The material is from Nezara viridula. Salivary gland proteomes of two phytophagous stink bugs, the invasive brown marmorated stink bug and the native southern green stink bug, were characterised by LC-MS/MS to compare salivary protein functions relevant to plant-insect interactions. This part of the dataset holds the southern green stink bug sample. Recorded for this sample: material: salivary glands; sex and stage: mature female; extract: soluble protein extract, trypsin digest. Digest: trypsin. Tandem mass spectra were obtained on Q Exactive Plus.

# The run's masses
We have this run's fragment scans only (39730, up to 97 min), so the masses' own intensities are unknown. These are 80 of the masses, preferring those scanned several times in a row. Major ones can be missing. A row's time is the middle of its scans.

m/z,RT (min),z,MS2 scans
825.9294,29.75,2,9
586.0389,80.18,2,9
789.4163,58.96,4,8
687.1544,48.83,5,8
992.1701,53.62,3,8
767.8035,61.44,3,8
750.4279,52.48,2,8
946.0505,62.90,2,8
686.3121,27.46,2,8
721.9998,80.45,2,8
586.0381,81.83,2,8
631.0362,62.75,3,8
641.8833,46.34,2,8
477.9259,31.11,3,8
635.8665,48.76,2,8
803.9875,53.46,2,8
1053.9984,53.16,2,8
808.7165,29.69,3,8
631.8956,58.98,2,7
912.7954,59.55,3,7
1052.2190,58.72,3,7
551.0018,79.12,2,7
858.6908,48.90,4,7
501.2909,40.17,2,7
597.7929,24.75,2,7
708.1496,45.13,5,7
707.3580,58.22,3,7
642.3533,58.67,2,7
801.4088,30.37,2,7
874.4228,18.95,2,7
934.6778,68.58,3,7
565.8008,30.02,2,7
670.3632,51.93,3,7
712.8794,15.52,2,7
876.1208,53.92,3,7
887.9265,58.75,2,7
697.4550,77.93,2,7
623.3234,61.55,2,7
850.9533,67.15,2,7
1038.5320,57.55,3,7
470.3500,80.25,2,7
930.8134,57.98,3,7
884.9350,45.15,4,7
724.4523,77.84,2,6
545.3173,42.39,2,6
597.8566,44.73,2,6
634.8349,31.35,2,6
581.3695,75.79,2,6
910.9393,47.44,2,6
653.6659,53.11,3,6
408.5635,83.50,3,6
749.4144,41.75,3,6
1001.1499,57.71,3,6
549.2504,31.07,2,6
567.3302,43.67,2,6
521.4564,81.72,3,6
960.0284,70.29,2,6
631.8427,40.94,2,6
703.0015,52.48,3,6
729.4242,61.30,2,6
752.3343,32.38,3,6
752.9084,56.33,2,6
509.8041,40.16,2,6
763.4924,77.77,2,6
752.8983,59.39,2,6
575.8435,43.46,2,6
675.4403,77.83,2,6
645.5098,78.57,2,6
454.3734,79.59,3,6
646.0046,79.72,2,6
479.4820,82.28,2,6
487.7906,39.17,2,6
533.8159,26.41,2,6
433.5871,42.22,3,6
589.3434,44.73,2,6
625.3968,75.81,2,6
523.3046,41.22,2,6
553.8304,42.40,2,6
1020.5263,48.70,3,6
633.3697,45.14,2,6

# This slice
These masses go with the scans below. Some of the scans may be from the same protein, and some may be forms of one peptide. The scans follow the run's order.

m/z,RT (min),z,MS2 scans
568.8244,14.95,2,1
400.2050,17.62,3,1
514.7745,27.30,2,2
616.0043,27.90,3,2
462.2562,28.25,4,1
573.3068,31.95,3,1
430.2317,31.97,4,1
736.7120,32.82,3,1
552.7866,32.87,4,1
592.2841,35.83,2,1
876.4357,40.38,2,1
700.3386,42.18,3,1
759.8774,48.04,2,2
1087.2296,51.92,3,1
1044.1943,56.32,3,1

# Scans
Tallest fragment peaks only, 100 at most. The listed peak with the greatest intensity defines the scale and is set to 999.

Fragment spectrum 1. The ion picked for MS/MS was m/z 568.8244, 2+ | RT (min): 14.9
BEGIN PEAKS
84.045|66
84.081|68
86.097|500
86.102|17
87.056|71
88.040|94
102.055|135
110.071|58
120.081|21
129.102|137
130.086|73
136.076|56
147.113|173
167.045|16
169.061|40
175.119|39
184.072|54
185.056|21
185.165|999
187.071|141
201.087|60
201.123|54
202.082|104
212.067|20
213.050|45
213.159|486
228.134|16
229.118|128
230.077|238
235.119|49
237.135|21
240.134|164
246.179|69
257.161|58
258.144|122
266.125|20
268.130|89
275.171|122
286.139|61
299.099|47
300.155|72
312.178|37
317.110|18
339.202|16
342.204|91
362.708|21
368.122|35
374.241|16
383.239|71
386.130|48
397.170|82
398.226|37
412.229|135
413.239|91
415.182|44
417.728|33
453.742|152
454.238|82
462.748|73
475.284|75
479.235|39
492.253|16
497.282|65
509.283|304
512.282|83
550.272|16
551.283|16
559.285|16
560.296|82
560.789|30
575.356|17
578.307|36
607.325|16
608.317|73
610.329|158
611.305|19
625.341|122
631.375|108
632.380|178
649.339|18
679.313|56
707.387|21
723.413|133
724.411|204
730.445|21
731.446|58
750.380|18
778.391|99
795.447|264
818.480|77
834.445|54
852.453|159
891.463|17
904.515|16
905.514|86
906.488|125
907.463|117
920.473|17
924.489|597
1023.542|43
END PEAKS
Peaks accounted for: y1 (147.113), y2 (246.179), y3 (383.239), y4 (497.282), y5 (625.341), y6 (724.411), y6^2 (362.708), y7 (795.447), y7^2 (398.226), y8 (924.489), y8^2 (462.748), y9^2 (512.282), b2 (213.159), b3 (342.204), b4 (413.239), b8 (891.463), y1-H2O (129.102), y1-NH3 (130.086), y5-NH3 (608.317), y6-NH3 (707.387), y8-NH3 (907.463), y8-H2O^2 (453.742), y8-NH3^2 (454.238), a2 (185.165), internal EA (201.087), internal VE-CO (201.123), internal VQ (228.134), internal VE (229.118), internal HV (237.135), internal VEA (300.155), internal VQNH (479.235), immonium E-H2O (84.045), immonium K-NH3 (84.081), immonium L/I (86.097), immonium N (87.056), immonium E (102.055), immonium H (110.071)
Top candidate: LVEAVQNHVK (firm, 99%)
From: thioredoxin-disulfide reductase (NADPH) (NEZAVI_LOCUS10906, A0A9P0MR66)
Probably co-isolated: EGVELTPHQK [z=2] - b2 (187.071), y2 (275.171), b3 (286.139), y3 (412.229), b4 (415.182), y4 (509.283), y5 (610.329), y6 (723.413), y7 (852.453)

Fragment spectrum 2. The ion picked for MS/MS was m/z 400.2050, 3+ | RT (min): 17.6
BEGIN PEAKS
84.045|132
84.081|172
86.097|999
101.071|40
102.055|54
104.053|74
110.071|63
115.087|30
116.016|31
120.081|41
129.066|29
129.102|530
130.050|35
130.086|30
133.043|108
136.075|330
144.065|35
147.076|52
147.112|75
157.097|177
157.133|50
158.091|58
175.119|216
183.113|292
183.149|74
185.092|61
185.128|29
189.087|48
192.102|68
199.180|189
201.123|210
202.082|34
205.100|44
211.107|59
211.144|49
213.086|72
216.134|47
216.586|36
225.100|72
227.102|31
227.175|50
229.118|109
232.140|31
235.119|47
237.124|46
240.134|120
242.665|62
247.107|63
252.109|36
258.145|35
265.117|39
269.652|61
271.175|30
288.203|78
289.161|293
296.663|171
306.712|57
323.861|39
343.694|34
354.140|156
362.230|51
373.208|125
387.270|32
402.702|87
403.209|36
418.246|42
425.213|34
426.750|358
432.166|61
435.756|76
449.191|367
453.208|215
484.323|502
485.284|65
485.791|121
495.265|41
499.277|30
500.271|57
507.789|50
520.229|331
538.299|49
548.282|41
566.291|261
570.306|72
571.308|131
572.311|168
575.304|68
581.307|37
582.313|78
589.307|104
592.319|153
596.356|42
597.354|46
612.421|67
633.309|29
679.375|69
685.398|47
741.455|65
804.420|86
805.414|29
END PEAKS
Peaks accounted for: y1 (175.119), y2 (232.140), y3 (289.161), y4 (449.191), y4^2 (225.100), y5 (520.229), y6 (633.309), b3 (354.140), b4 (453.208), b5 (566.291), b6 (679.375), y1-NH3 (158.091), y4-NH3 (432.166), y4-NH3^2 (216.586), b5-H2O (548.282), a2 (189.087), a4 (425.213), a5 (538.299), immonium L/I (86.097), immonium H (110.071), immonium C(cam) (133.043)
Top candidate: TDHVLIAC[Carbamidomethyl]GGR (firm, 99%)
From: thioredoxin-disulfide reductase (NADPH) (NEZAVI_LOCUS10906, A0A9P0MR66)

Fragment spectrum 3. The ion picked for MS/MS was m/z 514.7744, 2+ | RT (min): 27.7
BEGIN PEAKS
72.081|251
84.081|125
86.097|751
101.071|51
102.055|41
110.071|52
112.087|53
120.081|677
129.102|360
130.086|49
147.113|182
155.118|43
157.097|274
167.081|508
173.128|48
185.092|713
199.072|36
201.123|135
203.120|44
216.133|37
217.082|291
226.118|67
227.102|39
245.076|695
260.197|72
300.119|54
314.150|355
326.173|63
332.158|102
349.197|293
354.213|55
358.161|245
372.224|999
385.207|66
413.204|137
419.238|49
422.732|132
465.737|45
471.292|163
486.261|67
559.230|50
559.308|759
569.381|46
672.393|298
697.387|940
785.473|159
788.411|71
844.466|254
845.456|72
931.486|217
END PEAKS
Peaks accounted for: y1 (147.113), y4 (372.224), y5 (471.292), y7 (697.387), y7^2 (349.197), y8^2 (422.732), y9 (931.486), b2 (185.092), b3 (332.158), y1-H2O (129.102), y1-NH3 (130.086), y2-NH3 (201.123), y4-H2O (354.213), b2-H2O (167.081), b3-H2O (314.150), a2 (157.097), internal PGA (226.118), internal PE (227.102), internal PEV (326.173), immonium V (72.081), immonium K-NH3 (84.081), immonium E (102.055), immonium F (120.081)
Top candidate: PSFPEVPGAK (firm, 99%)
From: thioredoxin-disulfide reductase (NADPH) (NEZAVI_LOCUS10906, A0A9P0MR66)

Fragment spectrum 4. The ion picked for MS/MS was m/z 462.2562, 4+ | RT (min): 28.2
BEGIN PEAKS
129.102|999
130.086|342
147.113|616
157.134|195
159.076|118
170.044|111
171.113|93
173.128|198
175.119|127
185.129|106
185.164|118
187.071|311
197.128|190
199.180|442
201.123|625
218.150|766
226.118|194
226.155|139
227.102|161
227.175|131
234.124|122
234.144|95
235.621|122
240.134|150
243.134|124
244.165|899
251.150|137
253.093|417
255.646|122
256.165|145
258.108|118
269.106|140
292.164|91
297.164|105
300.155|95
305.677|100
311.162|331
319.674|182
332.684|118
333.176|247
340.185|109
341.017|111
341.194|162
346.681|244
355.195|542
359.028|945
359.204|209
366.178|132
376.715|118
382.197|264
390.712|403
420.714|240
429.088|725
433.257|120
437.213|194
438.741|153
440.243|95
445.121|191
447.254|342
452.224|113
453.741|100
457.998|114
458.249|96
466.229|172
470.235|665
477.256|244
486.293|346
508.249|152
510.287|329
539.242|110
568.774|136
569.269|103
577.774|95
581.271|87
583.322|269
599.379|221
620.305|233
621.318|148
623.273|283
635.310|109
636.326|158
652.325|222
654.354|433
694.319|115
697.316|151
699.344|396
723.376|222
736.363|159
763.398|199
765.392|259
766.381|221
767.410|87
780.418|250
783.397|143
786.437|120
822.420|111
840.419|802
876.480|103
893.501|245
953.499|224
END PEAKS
Peaks accounted for: y1 (147.113), y2 (218.150), y3 (333.176), y4 (470.235), y4^2 (235.621), y5 (583.322), y5^2 (292.164), y6 (654.354), y7 (783.397), y8 (840.419), y8^2 (420.714), y9 (953.499), y9^2 (477.256), b4 (510.287), b4^2 (255.646), b5^2 (319.674), b6^2 (355.195), b7 (780.418), b7^2 (390.712), b8 (893.501), b8^2 (447.254), y1-H2O (129.102), y1-NH3 (130.086), y2-NH3 (201.123), y4-H2O (452.224), y7-H2O (765.392), b5-NH3 (621.318), b5-NH3^2 (311.162), b6-NH3^2 (346.681), b7-NH3 (763.398), b7-NH3^2 (382.197), b8-NH3 (876.480), b8-NH3^2 (438.741), parent-NH3^4 (457.998), internal AL-CO (157.134), internal GE-CO (159.076), internal LG (171.113), internal AL (185.129), internal GE (187.071), internal LL-CO (199.180), internal LL (227.175), internal LH (251.150), internal HD (253.093), internal AAL (256.165), internal GEA (258.108), internal MH (269.106), internal LGE (300.155), internal LHD (366.178), internal ALHD (437.213), parent-NH3^4+i (458.249)
Top candidate: KLMHQAALLGEALHDAK (firm, 99%)
From: thioredoxin-disulfide reductase (NADPH) (NEZAVI_LOCUS10906, A0A9P0MR66)

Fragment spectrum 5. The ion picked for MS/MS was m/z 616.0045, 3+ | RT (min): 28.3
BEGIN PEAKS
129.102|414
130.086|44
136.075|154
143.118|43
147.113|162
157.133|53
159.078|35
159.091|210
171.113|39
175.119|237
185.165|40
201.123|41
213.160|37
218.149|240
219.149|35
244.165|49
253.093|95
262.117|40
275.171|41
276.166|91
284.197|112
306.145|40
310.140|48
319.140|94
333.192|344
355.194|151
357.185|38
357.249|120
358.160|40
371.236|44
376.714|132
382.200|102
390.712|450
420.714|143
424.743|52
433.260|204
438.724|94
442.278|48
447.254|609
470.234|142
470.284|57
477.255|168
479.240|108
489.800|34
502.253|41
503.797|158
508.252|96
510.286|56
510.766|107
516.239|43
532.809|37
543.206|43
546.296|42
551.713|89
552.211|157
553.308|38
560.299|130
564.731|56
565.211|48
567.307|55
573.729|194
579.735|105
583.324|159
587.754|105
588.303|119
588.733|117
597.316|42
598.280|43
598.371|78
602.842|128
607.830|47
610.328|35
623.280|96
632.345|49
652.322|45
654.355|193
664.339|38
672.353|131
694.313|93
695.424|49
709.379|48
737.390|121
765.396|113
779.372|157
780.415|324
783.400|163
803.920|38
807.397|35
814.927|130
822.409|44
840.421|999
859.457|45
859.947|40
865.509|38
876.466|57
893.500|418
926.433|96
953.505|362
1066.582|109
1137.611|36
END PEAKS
The same neutral mass as scan 4, in a different charge state and at about the same time. Shared peaks include that scan's y4, y5, y6, y7, y8, y8^2, y9 and y9^2.
Peaks accounted for: y1 (147.113), y2 (218.149), y4 (470.234), y5 (583.324), y6 (654.355), y7 (783.400), y8 (840.421), y8^2 (420.714), y9 (953.505), y9^2 (477.255), y10 (1066.582), y11 (1137.611), y14^2 (737.390), y16^2 (859.457), b4 (510.286), b6 (709.379), b6^2 (355.194), b7 (780.415), b7^2 (390.712), b8 (893.500), b8^2 (447.254), b9^2 (503.797), b12^2 (632.345), b15^2 (814.927), y1-H2O (129.102), y1-NH3 (130.086), y2-NH3 (201.123), y7-H2O (765.396), y8-H2O (822.409), b7-NH3^2 (382.200), b8-NH3 (876.466), a8 (865.509), parent-NH3^3 (610.328), internal LG-CO (143.118), internal LG (171.113), internal HD (253.093), internal LLG (284.197)
Top candidate: KLMHQAALLGEALHDAK (firm, 99%)
From: thioredoxin-disulfide reductase (NADPH) (NEZAVI_LOCUS10906, A0A9P0MR66)

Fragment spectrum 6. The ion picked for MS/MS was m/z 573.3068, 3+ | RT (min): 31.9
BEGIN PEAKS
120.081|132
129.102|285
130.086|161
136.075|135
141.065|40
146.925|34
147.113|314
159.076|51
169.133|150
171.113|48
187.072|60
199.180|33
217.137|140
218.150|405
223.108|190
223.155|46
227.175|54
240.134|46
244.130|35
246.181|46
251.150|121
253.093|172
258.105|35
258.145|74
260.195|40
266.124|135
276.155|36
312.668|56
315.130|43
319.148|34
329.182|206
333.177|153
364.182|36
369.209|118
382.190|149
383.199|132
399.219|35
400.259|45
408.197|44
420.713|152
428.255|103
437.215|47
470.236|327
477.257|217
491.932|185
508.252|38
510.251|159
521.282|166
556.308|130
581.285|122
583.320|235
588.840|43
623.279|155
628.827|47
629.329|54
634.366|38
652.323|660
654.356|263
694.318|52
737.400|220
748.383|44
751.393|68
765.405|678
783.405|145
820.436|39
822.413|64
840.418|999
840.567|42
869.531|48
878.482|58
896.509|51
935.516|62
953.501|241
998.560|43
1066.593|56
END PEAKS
Against scan 5, the neutral mass is about 128.09 Da lighter. The peaks in common include scan 5's y6, y7, y8, y8^2, y9, y9^2, y10 and y14^2. Moved by the same mass: that scan's b4 to 382.190 (b3 here), b6 to 581.285 (b5 here), b7 to 652.323 (b6 here), b8 to 765.405 (b7 here).
Peaks accounted for: y1 (147.113), y2 (218.150), y3 (333.177), y4 (470.236), y5 (583.320), y6 (654.356), y7 (783.405), y8 (840.418), y8^2 (420.713), y9 (953.501), y9^2 (477.257), y10 (1066.593), y14^2 (737.400), y14^3 (491.932), b3 (382.190), b4 (510.251), b5 (581.285), b6 (652.323), b7 (765.405), b8 (878.482), b9 (935.516), y1-H2O (129.102), y1-NH3 (130.086), y7-H2O^2 (383.199), y8-H2O (822.413), b3-H2O (364.182), b7-NH3 (748.383), a2 (217.137), internal GE-CO (159.076), internal LG (171.113), internal GE (187.072), internal LL-CO (199.180), internal LH-CO (223.155), internal LL (227.175), internal LH (251.150), internal HD (253.093), internal HQ (266.124), internal HQAA (408.197), internal ALHD (437.215)
Top candidate: LMHQAALLGEALHDAK (firm, 99%)
From: thioredoxin-disulfide reductase (NADPH) (NEZAVI_LOCUS10906, A0A9P0MR66)

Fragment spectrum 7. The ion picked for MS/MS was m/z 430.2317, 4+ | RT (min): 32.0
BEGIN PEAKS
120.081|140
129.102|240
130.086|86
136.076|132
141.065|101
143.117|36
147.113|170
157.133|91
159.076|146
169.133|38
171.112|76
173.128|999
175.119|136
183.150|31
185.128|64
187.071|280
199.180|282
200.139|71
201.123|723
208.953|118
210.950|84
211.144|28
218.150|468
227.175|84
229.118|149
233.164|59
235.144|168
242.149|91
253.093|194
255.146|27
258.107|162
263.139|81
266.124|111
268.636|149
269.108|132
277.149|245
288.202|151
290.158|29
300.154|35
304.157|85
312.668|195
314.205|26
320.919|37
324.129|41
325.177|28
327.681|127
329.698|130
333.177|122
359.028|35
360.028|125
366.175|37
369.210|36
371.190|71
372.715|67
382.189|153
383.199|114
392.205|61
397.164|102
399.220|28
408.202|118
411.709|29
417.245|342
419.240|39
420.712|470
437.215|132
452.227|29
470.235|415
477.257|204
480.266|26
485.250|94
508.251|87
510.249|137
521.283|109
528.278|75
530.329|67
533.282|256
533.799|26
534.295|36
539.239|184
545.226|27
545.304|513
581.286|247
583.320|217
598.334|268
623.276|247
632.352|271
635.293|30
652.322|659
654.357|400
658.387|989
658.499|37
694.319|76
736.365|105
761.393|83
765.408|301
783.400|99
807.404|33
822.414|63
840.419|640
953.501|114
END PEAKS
Same neutral mass as scan 6, at another charge and at about the same time. The peaks in common include scan 6's y4, y5, y6, y7, y8, y8^2, y9 and y9^2.
Peaks accounted for: y1 (147.113), y2 (218.150), y3 (333.177), y4 (470.235), y5 (583.320), y6 (654.357), y6^2 (327.681), y7 (783.400), y7^2 (392.205), y8 (840.419), y8^2 (420.712), y9 (953.501), y9^2 (477.257), y10^2 (533.799), b3 (382.189), b4 (510.249), b5 (581.286), b6 (652.322), b7 (765.408), y1-H2O (129.102), y1-NH3 (130.086), y2-H2O (200.139), y2-NH3 (201.123), y4-H2O (452.227), y7-H2O^2 (383.199), y8-H2O (822.414), y8-H2O^2 (411.709), b6-NH3 (635.293), internal GEA (258.107), internal LGE (300.154), internal HDA (324.129), internal LHD (366.175), internal LGEA (371.190), internal MHQ (397.164), internal HQAA (408.202), internal ALHD (437.215)
Top candidate: LMHQAALLGEALHDAK (firm, 99%)
From: thioredoxin-disulfide reductase (NADPH) (NEZAVI_LOCUS10906, A0A9P0MR66)

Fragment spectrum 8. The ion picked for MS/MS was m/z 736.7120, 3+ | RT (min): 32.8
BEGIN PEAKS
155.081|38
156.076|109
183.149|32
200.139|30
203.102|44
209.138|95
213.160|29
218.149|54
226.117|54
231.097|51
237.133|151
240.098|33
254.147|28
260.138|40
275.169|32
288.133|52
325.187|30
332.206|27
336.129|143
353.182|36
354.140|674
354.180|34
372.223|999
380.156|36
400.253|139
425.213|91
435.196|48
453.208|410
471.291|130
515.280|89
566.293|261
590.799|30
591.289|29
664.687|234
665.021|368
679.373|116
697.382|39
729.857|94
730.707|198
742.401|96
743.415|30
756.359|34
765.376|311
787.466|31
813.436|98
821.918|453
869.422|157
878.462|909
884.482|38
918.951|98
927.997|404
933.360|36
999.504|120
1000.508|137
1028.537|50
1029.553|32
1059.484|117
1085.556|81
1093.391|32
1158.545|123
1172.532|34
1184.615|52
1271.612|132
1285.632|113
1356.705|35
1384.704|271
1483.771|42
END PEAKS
Against scan 2, the neutral mass is about 1009.52 Da heavier. Shared peaks include scan 2's b3, b4, b5 and b6. Moved by the same mass, divided by the ion's charge: scan 2's y4^2 to 729.857 (y14^2 here).
Peaks accounted for: y2 (218.149), y3 (275.169), y4 (372.223), y5 (471.291), y7 (697.382), y10 (1028.537), y14^2 (729.857), y15^2 (765.376), y16^2 (821.918), y17^2 (878.462), y18^2 (927.997), y19^3 (664.687), b3 (354.140), b4 (453.208), b5 (566.293), b6 (679.373), b11^2 (590.799), b16^2 (869.422), b17^2 (918.951), y2-H2O (200.139), b3-H2O (336.129), b4-H2O (435.196), a4 (425.213), parent-H2O^3 (730.707), internal PG (155.081), internal HV-CO (209.138), internal VL (213.160), internal PGA (226.117), internal HV (237.133), internal VPG (254.147), internal VPGA (325.187), y19^3+i (665.021)
Top candidate: TDHVLIAC[Carbamidomethyl]GGRPSFPEVPGAK (firm, 99%)
From: thioredoxin-disulfide reductase (NADPH) (NEZAVI_LOCUS10906, A0A9P0MR66)
Probably co-isolated: QQIMSDDNC[Carbamidomethyl]LDAANIDGPVK [z=3] - y4 (400.253), y5 (515.280), y9 (884.482), y10 (999.504)

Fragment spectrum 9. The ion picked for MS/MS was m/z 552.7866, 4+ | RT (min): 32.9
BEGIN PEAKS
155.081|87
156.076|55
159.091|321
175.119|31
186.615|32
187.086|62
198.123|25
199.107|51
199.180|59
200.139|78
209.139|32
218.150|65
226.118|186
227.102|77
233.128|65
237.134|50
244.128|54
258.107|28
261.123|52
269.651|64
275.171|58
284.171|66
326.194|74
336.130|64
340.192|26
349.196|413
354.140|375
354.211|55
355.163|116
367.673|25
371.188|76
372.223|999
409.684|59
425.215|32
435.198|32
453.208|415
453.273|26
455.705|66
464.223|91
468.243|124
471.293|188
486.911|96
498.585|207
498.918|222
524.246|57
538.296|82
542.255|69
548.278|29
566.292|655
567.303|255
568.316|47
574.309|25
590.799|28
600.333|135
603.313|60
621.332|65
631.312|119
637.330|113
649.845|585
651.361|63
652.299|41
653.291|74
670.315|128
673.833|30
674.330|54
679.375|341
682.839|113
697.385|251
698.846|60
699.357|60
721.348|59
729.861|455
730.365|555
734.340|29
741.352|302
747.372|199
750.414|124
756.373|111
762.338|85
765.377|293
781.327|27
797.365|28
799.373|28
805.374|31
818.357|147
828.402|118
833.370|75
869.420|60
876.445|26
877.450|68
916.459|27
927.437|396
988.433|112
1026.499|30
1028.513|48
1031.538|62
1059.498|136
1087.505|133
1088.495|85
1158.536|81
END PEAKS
The same neutral mass as scan 8, in a different charge state and at about the same time. The peaks in common include scan 8's b16^2, y2, y3, y4, y5, y7, y14^2 and y15^2.
Peaks accounted for: y2 (218.150), y3 (275.171), y4 (372.223), y4^2 (186.615), y5 (471.293), y6 (600.333), y7 (697.385), y7^2 (349.196), y12^2 (621.332), y13^2 (649.845), y14^2 (729.861), y14^3 (486.911), y15^2 (765.377), y16^3 (548.278), b3 (354.140), b4 (453.208), b5 (566.292), b6 (679.375), b6^2 (340.192), b7 (750.414), b11^2 (590.799), b13^2 (682.839), b14^2 (756.373), b16^2 (869.420), y2-H2O (200.139), y4-H2O (354.211), y14-NH3^2 (721.348), b3-H2O (336.130), b4-H2O (435.198), b13-H2O^2 (673.833), b13-NH3^2 (674.330), b14-H2O^2 (747.372), a4 (425.215), a5 (538.296), internal PG (155.081), internal PE-CO (199.107), internal HV-CO (209.139), internal PGA (226.118), internal PE (227.102), internal HV (237.134), y14^2+i (730.365)
Top candidate: TDHVLIAC[Carbamidomethyl]GGRPSFPEVPGAK (firm, 99%)
From: thioredoxin-disulfide reductase (NADPH) (NEZAVI_LOCUS10906, A0A9P0MR66)
Probably co-isolated: YPGAELVWAQEEHK [z=3] - b2 (261.123), y2 (284.171), y4 (542.255), b6 (631.312), y5 (670.315), y6 (741.352), b8 (916.459), y8 (1026.499)

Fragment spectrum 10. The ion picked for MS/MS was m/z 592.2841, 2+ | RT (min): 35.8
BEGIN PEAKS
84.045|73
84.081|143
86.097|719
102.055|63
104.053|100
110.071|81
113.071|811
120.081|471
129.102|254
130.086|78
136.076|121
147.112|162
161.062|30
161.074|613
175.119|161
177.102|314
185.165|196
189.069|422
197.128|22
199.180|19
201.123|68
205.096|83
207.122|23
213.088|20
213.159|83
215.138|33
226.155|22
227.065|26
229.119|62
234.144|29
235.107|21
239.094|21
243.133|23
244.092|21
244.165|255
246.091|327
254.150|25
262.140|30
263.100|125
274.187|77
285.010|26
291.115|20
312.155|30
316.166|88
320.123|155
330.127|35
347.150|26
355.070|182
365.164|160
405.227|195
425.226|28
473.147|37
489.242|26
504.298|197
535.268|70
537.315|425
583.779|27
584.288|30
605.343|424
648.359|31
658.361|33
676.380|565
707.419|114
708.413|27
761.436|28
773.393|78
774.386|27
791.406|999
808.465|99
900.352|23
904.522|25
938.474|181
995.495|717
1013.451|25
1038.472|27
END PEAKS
Peaks accounted for: y1 (175.119), y2 (274.187), y3 (405.227), y4 (504.298), y5 (605.343), y6 (676.380), y7 (791.406), y8 (938.474), y9 (995.495), b2 (189.069), b3 (246.091), y7-H2O (773.393), y7-NH3 (774.386), y9-H2O^2 (489.242), a2 (161.074), internal GF-CO (177.102), internal TV (201.123), internal GF (205.096), internal FD-CO (235.107), internal FD (263.100), internal GFD (320.123), immonium M (104.053), immonium F (120.081)
Top candidate: GMGFDATVMVR (firm, 99%)
From: thioredoxin-disulfide reductase (NADPH) (NEZAVI_LOCUS10906, A0A9P0MR66)

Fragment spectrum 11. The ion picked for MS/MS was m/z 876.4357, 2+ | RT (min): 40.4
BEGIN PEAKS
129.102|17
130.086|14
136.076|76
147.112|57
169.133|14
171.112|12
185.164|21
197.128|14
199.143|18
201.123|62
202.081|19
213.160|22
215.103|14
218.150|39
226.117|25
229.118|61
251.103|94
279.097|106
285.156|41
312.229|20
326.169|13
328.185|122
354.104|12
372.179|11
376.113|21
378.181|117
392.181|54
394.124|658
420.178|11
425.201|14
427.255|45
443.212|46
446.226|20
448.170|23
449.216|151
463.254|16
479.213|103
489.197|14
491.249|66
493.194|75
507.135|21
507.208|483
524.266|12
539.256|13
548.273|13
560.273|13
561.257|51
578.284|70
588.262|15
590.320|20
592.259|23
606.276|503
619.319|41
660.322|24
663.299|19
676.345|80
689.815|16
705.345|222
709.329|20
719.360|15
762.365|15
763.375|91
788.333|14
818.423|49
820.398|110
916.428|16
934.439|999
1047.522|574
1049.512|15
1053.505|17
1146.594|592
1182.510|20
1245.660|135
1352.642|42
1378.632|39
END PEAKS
Peaks accounted for: y1 (147.112), y2 (218.150), y3 (378.181), y4 (449.216), y6 (619.319), y7 (676.345), y8 (763.375), y9 (820.398), y11 (934.439), y12 (1047.522), y12^2 (524.266), y13 (1146.594), y14 (1245.660), b2 (279.097), b3 (394.124), b4 (507.208), b5 (606.276), b6 (705.345), b7 (818.423), y1-H2O (129.102), y1-NH3 (130.086), y2-NH3 (201.123), y11-H2O (916.428), b3-H2O (376.113), b4-H2O (489.197), b5-H2O (588.262), a2 (251.103), a4 (479.213), a5 (578.284), internal IG (171.112), internal LV-CO (185.164), internal VV (199.143), internal GGS (202.081), internal LV (213.160), internal DL (229.118), internal IGGG (285.156), internal LVV (312.229), internal DLV (328.185), internal YDL (392.181), internal DLVV (427.255), internal YDLV (491.249), immonium Y (136.076)
Top candidate: DYDLVVIGGGSGGLAC[Carbamidomethyl]AK (firm, 99%)
From: thioredoxin-disulfide reductase (NADPH) (NEZAVI_LOCUS10906, A0A9P0MR66)

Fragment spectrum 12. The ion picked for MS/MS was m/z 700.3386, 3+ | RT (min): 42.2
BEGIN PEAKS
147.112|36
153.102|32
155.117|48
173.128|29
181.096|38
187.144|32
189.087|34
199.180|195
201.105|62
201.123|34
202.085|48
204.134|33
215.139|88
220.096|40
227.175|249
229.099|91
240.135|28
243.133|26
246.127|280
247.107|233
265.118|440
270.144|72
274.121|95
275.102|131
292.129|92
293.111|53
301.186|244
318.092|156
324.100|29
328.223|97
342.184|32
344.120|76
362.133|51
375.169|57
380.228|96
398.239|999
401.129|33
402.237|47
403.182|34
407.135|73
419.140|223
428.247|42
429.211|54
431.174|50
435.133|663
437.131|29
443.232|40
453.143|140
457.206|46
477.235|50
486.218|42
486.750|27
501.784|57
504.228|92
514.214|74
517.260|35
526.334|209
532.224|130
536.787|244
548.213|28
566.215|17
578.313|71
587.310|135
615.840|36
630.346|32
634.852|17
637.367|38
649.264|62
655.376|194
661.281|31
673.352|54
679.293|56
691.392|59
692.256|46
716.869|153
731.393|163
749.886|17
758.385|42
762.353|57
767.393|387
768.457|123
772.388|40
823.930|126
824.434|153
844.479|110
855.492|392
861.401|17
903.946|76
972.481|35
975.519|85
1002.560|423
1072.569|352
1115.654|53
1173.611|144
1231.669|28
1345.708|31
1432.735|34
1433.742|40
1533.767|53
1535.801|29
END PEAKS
Peaks accounted for: y1 (147.112), y2 (204.134), y3 (301.186), y4 (398.239), y5 (526.334), y6 (655.376), y7 (768.457), y8 (855.492), y8^2 (428.247), y9 (1002.560), y9^2 (501.784), y10 (1115.654), y11^2 (615.840), y12 (1345.708), y12^2 (673.352), y13 (1432.735), y13^2 (716.869), y14 (1533.767), y14^2 (767.393), y15^2 (823.930), y16^2 (903.946), b2 (293.111), b3 (453.143), y4-H2O (380.228), y6-H2O (637.367), y14-H2O^2 (758.385), b2-H2O (275.102), b3-H2O (435.133), b4-H2O (548.213), b5-H2O (649.264), a2 (265.118), internal SL-CO (173.128), internal IT-CO (187.144), internal TS (189.087), internal SL (201.123), internal IT (215.139), internal LE (243.133), internal C[Carbamidomethyl]I-CO (246.127), internal C[Carbamidomethyl]I (274.121), internal SDD (318.092), internal YC[Carbamidomethyl] (324.100), internal C[Carbamidomethyl]IT (375.169), internal TSDD (419.140), internal SDDI (431.174), internal FSLE (477.235), y15^2+i (824.434), y13+i (1433.742)
Top candidate: EYC[Carbamidomethyl]ITSDDIFSLEKPPGK (firm, 99%)
From: thioredoxin-disulfide reductase (NADPH) (NEZAVI_LOCUS10906, A0A9P0MR66)
Probably co-isolated: ILTPMITLDTPGK [z=2] - b2 (227.175), b3 (328.223), y5 (517.260), y6 (630.346), y7 (731.393), y8 (844.479), y9 (975.519), y10 (1072.569), y11 (1173.611)

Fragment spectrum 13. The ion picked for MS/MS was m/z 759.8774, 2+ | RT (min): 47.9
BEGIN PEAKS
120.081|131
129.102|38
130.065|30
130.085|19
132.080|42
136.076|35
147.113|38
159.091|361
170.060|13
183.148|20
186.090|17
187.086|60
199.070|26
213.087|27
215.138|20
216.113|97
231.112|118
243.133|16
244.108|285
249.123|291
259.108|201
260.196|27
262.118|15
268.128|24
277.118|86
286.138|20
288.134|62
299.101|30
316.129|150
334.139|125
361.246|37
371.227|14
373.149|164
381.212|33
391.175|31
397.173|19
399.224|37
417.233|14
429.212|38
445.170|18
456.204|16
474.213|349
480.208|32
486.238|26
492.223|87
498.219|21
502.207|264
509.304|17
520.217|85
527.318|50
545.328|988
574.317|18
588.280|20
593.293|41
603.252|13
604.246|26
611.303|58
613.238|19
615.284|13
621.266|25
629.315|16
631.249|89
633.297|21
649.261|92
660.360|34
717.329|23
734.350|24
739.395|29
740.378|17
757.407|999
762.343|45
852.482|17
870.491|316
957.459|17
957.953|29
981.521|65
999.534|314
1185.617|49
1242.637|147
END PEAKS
Peaks accounted for: y1 (147.113), y2 (260.196), y3 (361.246), y5 (545.328), y6 (660.360), y7 (757.407), y8 (870.491), y9 (999.534), y10 (1185.617), y11 (1242.637), b2 (277.118), b3 (334.139), b4 (520.217), b5 (649.261), b6 (762.343), y1-H2O (129.102), y1-NH3 (130.085), y5-H2O (527.318), y7-H2O (739.395), y7-NH3 (740.378), y8-H2O (852.482), y9-H2O (981.521), b2-H2O (259.108), b3-H2O (316.129), b4-H2O (502.207), b5-H2O (631.249), a2 (249.123), a4 (492.223), a5 (621.266), a6 (734.350), internal PD (213.087), internal TL (215.138), internal GW-CO (216.113), internal EI (243.133), internal GW (244.108), internal PST-H2O (268.128), internal PST (286.138), internal GWE (373.149), internal FGW (391.175), internal PDPS (397.173), internal PSTL (399.224), internal WEI (429.212), internal PDPST (498.219), internal PDPSTL (611.303), immonium F (120.081), immonium W (159.091)
Top candidate: EFGWEIPDPSTLK (firm, 99%)
From: thioredoxin-disulfide reductase (NADPH) (NEZAVI_LOCUS10906, A0A9P0MR66)

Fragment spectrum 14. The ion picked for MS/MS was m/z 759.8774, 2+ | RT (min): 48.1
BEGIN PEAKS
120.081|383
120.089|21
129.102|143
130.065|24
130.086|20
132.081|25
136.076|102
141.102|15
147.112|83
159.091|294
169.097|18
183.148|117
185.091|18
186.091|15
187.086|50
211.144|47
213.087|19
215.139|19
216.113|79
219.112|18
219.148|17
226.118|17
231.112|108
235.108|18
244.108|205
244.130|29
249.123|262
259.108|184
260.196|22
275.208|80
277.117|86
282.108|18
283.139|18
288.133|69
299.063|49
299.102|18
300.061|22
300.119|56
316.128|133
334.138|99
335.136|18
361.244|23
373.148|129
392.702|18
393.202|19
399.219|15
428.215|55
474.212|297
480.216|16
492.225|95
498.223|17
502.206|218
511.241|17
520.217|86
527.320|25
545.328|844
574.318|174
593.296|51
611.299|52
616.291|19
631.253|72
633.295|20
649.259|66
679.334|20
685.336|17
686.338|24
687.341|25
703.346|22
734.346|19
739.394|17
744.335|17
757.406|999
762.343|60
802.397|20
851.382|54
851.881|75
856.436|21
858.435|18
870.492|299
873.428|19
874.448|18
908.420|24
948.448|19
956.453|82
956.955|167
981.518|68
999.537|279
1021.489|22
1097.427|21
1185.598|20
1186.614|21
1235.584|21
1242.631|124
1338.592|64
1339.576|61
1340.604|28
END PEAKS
The same precursor as scan 13 and at about the same time. Recurring here: that scan's y1, y2, y3, y5, y7, y8, y9 and y11.
Peaks accounted for: y1 (147.112), y2 (260.196), y3 (361.244), y5 (545.328), y7 (757.406), y8 (870.492), y9 (999.537), y11 (1242.631), b2 (277.117), b3 (334.138), b4 (520.217), b5 (649.259), b6 (762.343), y1-H2O (129.102), y1-NH3 (130.086), y5-H2O (527.320), y7-H2O (739.394), y9-H2O (981.518), b2-H2O (259.108), b3-H2O (316.128), b4-H2O (502.206), b5-H2O (631.253), b6-H2O (744.335), a2 (249.123), a4 (492.225), a6 (734.346), internal IP-CO (183.148), internal PS (185.091), internal IP (211.144), internal PD (213.087), internal TL (215.139), internal GW-CO (216.113), internal GW (244.108), internal DPS-H2O (282.108), internal DPS (300.119), internal GWE (373.148), internal PDPSTL (611.299), immonium F (120.081), immonium W (159.091)
Top candidate: EFGWEIPDPSTLK (firm, 99%)
From: thioredoxin-disulfide reductase (NADPH) (NEZAVI_LOCUS10906, A0A9P0MR66)

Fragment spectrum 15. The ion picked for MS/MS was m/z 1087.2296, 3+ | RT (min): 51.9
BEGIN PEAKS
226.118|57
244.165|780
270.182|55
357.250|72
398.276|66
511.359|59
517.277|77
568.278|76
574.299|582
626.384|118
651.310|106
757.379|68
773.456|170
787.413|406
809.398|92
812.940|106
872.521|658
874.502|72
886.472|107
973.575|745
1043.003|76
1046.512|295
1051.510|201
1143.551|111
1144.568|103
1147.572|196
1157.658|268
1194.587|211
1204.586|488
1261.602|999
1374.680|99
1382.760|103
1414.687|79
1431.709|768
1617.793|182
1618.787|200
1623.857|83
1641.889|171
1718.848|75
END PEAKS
Peaks accounted for: y2 (244.165), y3 (357.250), y4 (517.277), y5 (574.299), y7 (787.413), y8 (886.472), y9 (1046.512), y10 (1147.572), y11 (1204.586), y12 (1261.602), y13 (1374.680), y14 (1431.709), y15 (1617.793), y15^2 (809.398), y16 (1718.848), y20^2 (1051.510), y22^2 (1143.551), b4 (398.276), b5 (511.359), b6 (626.384), b7 (773.456), b8 (872.521), b9 (973.575), b11 (1157.658), b13 (1382.760), b16 (1641.889), y14-NH3 (1414.687), y20-NH3^2 (1043.003), b16-H2O (1623.857), b16-NH3^2 (812.940), internal PQ (226.118), internal VAV (270.182), y15+i (1618.787)
Top candidate: KVAVLDFVTPSPQGTTWGLGGTC[Carbamidomethyl]VNVGC[Carbamidomethyl]IPK with an M+1 precursor (firm, 99%)
From: thioredoxin-disulfide reductase (NADPH) (NEZAVI_LOCUS10906, A0A9P0MR66)

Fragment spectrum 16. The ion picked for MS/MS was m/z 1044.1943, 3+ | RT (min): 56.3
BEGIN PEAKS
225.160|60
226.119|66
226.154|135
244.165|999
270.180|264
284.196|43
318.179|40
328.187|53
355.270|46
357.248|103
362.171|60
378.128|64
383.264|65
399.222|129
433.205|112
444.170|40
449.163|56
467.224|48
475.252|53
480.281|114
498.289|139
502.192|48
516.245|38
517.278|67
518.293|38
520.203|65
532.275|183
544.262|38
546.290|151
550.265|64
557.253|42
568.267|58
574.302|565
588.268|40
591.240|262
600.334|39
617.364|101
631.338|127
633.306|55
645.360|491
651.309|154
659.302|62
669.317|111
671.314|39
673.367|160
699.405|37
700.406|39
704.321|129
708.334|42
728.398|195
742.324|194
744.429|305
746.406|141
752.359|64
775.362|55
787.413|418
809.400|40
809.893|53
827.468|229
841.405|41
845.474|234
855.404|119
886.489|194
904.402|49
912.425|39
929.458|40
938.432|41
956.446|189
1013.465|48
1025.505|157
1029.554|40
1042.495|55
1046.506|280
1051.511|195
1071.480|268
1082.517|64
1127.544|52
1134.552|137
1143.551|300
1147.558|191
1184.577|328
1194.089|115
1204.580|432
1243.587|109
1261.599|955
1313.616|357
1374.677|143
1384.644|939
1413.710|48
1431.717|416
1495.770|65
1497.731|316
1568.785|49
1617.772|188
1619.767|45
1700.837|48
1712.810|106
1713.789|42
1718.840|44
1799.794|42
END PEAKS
Peaks accounted for: y2 (244.165), y3 (357.248), y4 (517.278), y5 (574.302), y6 (673.367), y7 (787.413), y8 (886.489), y9 (1046.506), y10 (1147.558), y11 (1204.580), y12 (1261.599), y13 (1374.677), y14 (1431.717), y15 (1617.772), y15^2 (809.400), y16 (1718.840), y20^2 (1051.511), y22^2 (1143.551), y23^2 (1194.089), b3 (270.180), b4 (383.264), b5 (498.289), b6 (645.360), b7 (744.429), b8 (845.474), b10 (1029.554), y2-H2O (226.154), y12-H2O (1243.587), y14-H2O (1413.710), y16-H2O (1700.837), y20-H2O^2 (1042.495), y22-H2O^2 (1134.552), b5-H2O (480.281), b8-H2O (827.468), b15-H2O (1495.770), a4 (355.270), a6 (617.364), internal PQ (226.119), internal AVL (284.196), internal VLD (328.187), internal DFV (362.171), internal AVLD (399.222), internal PSPQG (467.224), internal VLDF (475.252), internal PSPQGT (568.267), internal PQGTTW (671.314)
Top candidate: VAVLDFVTPSPQGTTWGLGGTC[Carbamidomethyl]VNVGC[Carbamidomethyl]IPK (firm, 99%)
From: thioredoxin-disulfide reductase (NADPH) (NEZAVI_LOCUS10906, A0A9P0MR66)
Probably co-isolated: AAFDDAIAELDTLSEESYK [z=2] - b5 (520.203), b6 (591.240), b7 (704.321), y6 (742.324), b8 (775.362), y7 (855.404), b9 (904.402), y9 (1071.480), y12 (1384.644), y13 (1497.731)

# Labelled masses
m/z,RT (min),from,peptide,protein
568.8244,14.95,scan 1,LVEAVQNHVK,thioredoxin-disulfide reductase (NADPH) (A0A9P0MR66)
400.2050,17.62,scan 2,TDHVLIAC[Carbamidomethyl]GGR,thioredoxin-disulfide reductase (NADPH) (A0A9P0MR66)
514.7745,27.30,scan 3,PSFPEVPGAK,thioredoxin-disulfide reductase (NADPH) (A0A9P0MR66)
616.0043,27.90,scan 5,KLMHQAALLGEALHDAK,thioredoxin-disulfide reductase (NADPH) (A0A9P0MR66)
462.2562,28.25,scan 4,KLMHQAALLGEALHDAK,thioredoxin-disulfide reductase (NADPH) (A0A9P0MR66)
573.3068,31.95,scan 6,LMHQAALLGEALHDAK,thioredoxin-disulfide reductase (NADPH) (A0A9P0MR66)
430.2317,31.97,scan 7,LMHQAALLGEALHDAK,thioredoxin-disulfide reductase (NADPH) (A0A9P0MR66)
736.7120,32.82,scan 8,TDHVLIAC[Carbamidomethyl]GGRPSFPEVPGAK,thioredoxin-disulfide reductase (NADPH) (A0A9P0MR66)
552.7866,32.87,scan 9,TDHVLIAC[Carbamidomethyl]GGRPSFPEVPGAK,thioredoxin-disulfide reductase (NADPH) (A0A9P0MR66)
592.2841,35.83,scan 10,GMGFDATVMVR,thioredoxin-disulfide reductase (NADPH) (A0A9P0MR66)
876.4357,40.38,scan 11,DYDLVVIGGGSGGLAC[Carbamidomethyl]AK,thioredoxin-disulfide reductase (NADPH) (A0A9P0MR66)
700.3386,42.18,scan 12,EYC[Carbamidomethyl]ITSDDIFSLEKPPGK,thioredoxin-disulfide reductase (NADPH) (A0A9P0MR66)
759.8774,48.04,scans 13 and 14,EFGWEIPDPSTLK,thioredoxin-disulfide reductase (NADPH) (A0A9P0MR66)
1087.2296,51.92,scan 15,KVAVLDFVTPSPQGTTWGLGGTC[Carbamidomethyl]VNVGC[Carbamidomethyl]IPK with an M+1 precursor,thioredoxin-disulfide reductase (NADPH) (A0A9P0MR66)
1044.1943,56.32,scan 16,VAVLDFVTPSPQGTTWGLGGTC[Carbamidomethyl]VNVGC[Carbamidomethyl]IPK,thioredoxin-disulfide reductase (NADPH) (A0A9P0MR66)

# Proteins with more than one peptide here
- Scans 1, 2, 3, 4, 5, 6, 7, 8, 9, 10, 11, 12, 13, 14, 15 and 16: 12 peptides of thioredoxin-disulfide reductase (NADPH) (NEZAVI_LOCUS10906, A0A9P0MR66). These scans cover residues 48-65, 73-133, 139-148, 192-230 and 249-259 of its 533 residues.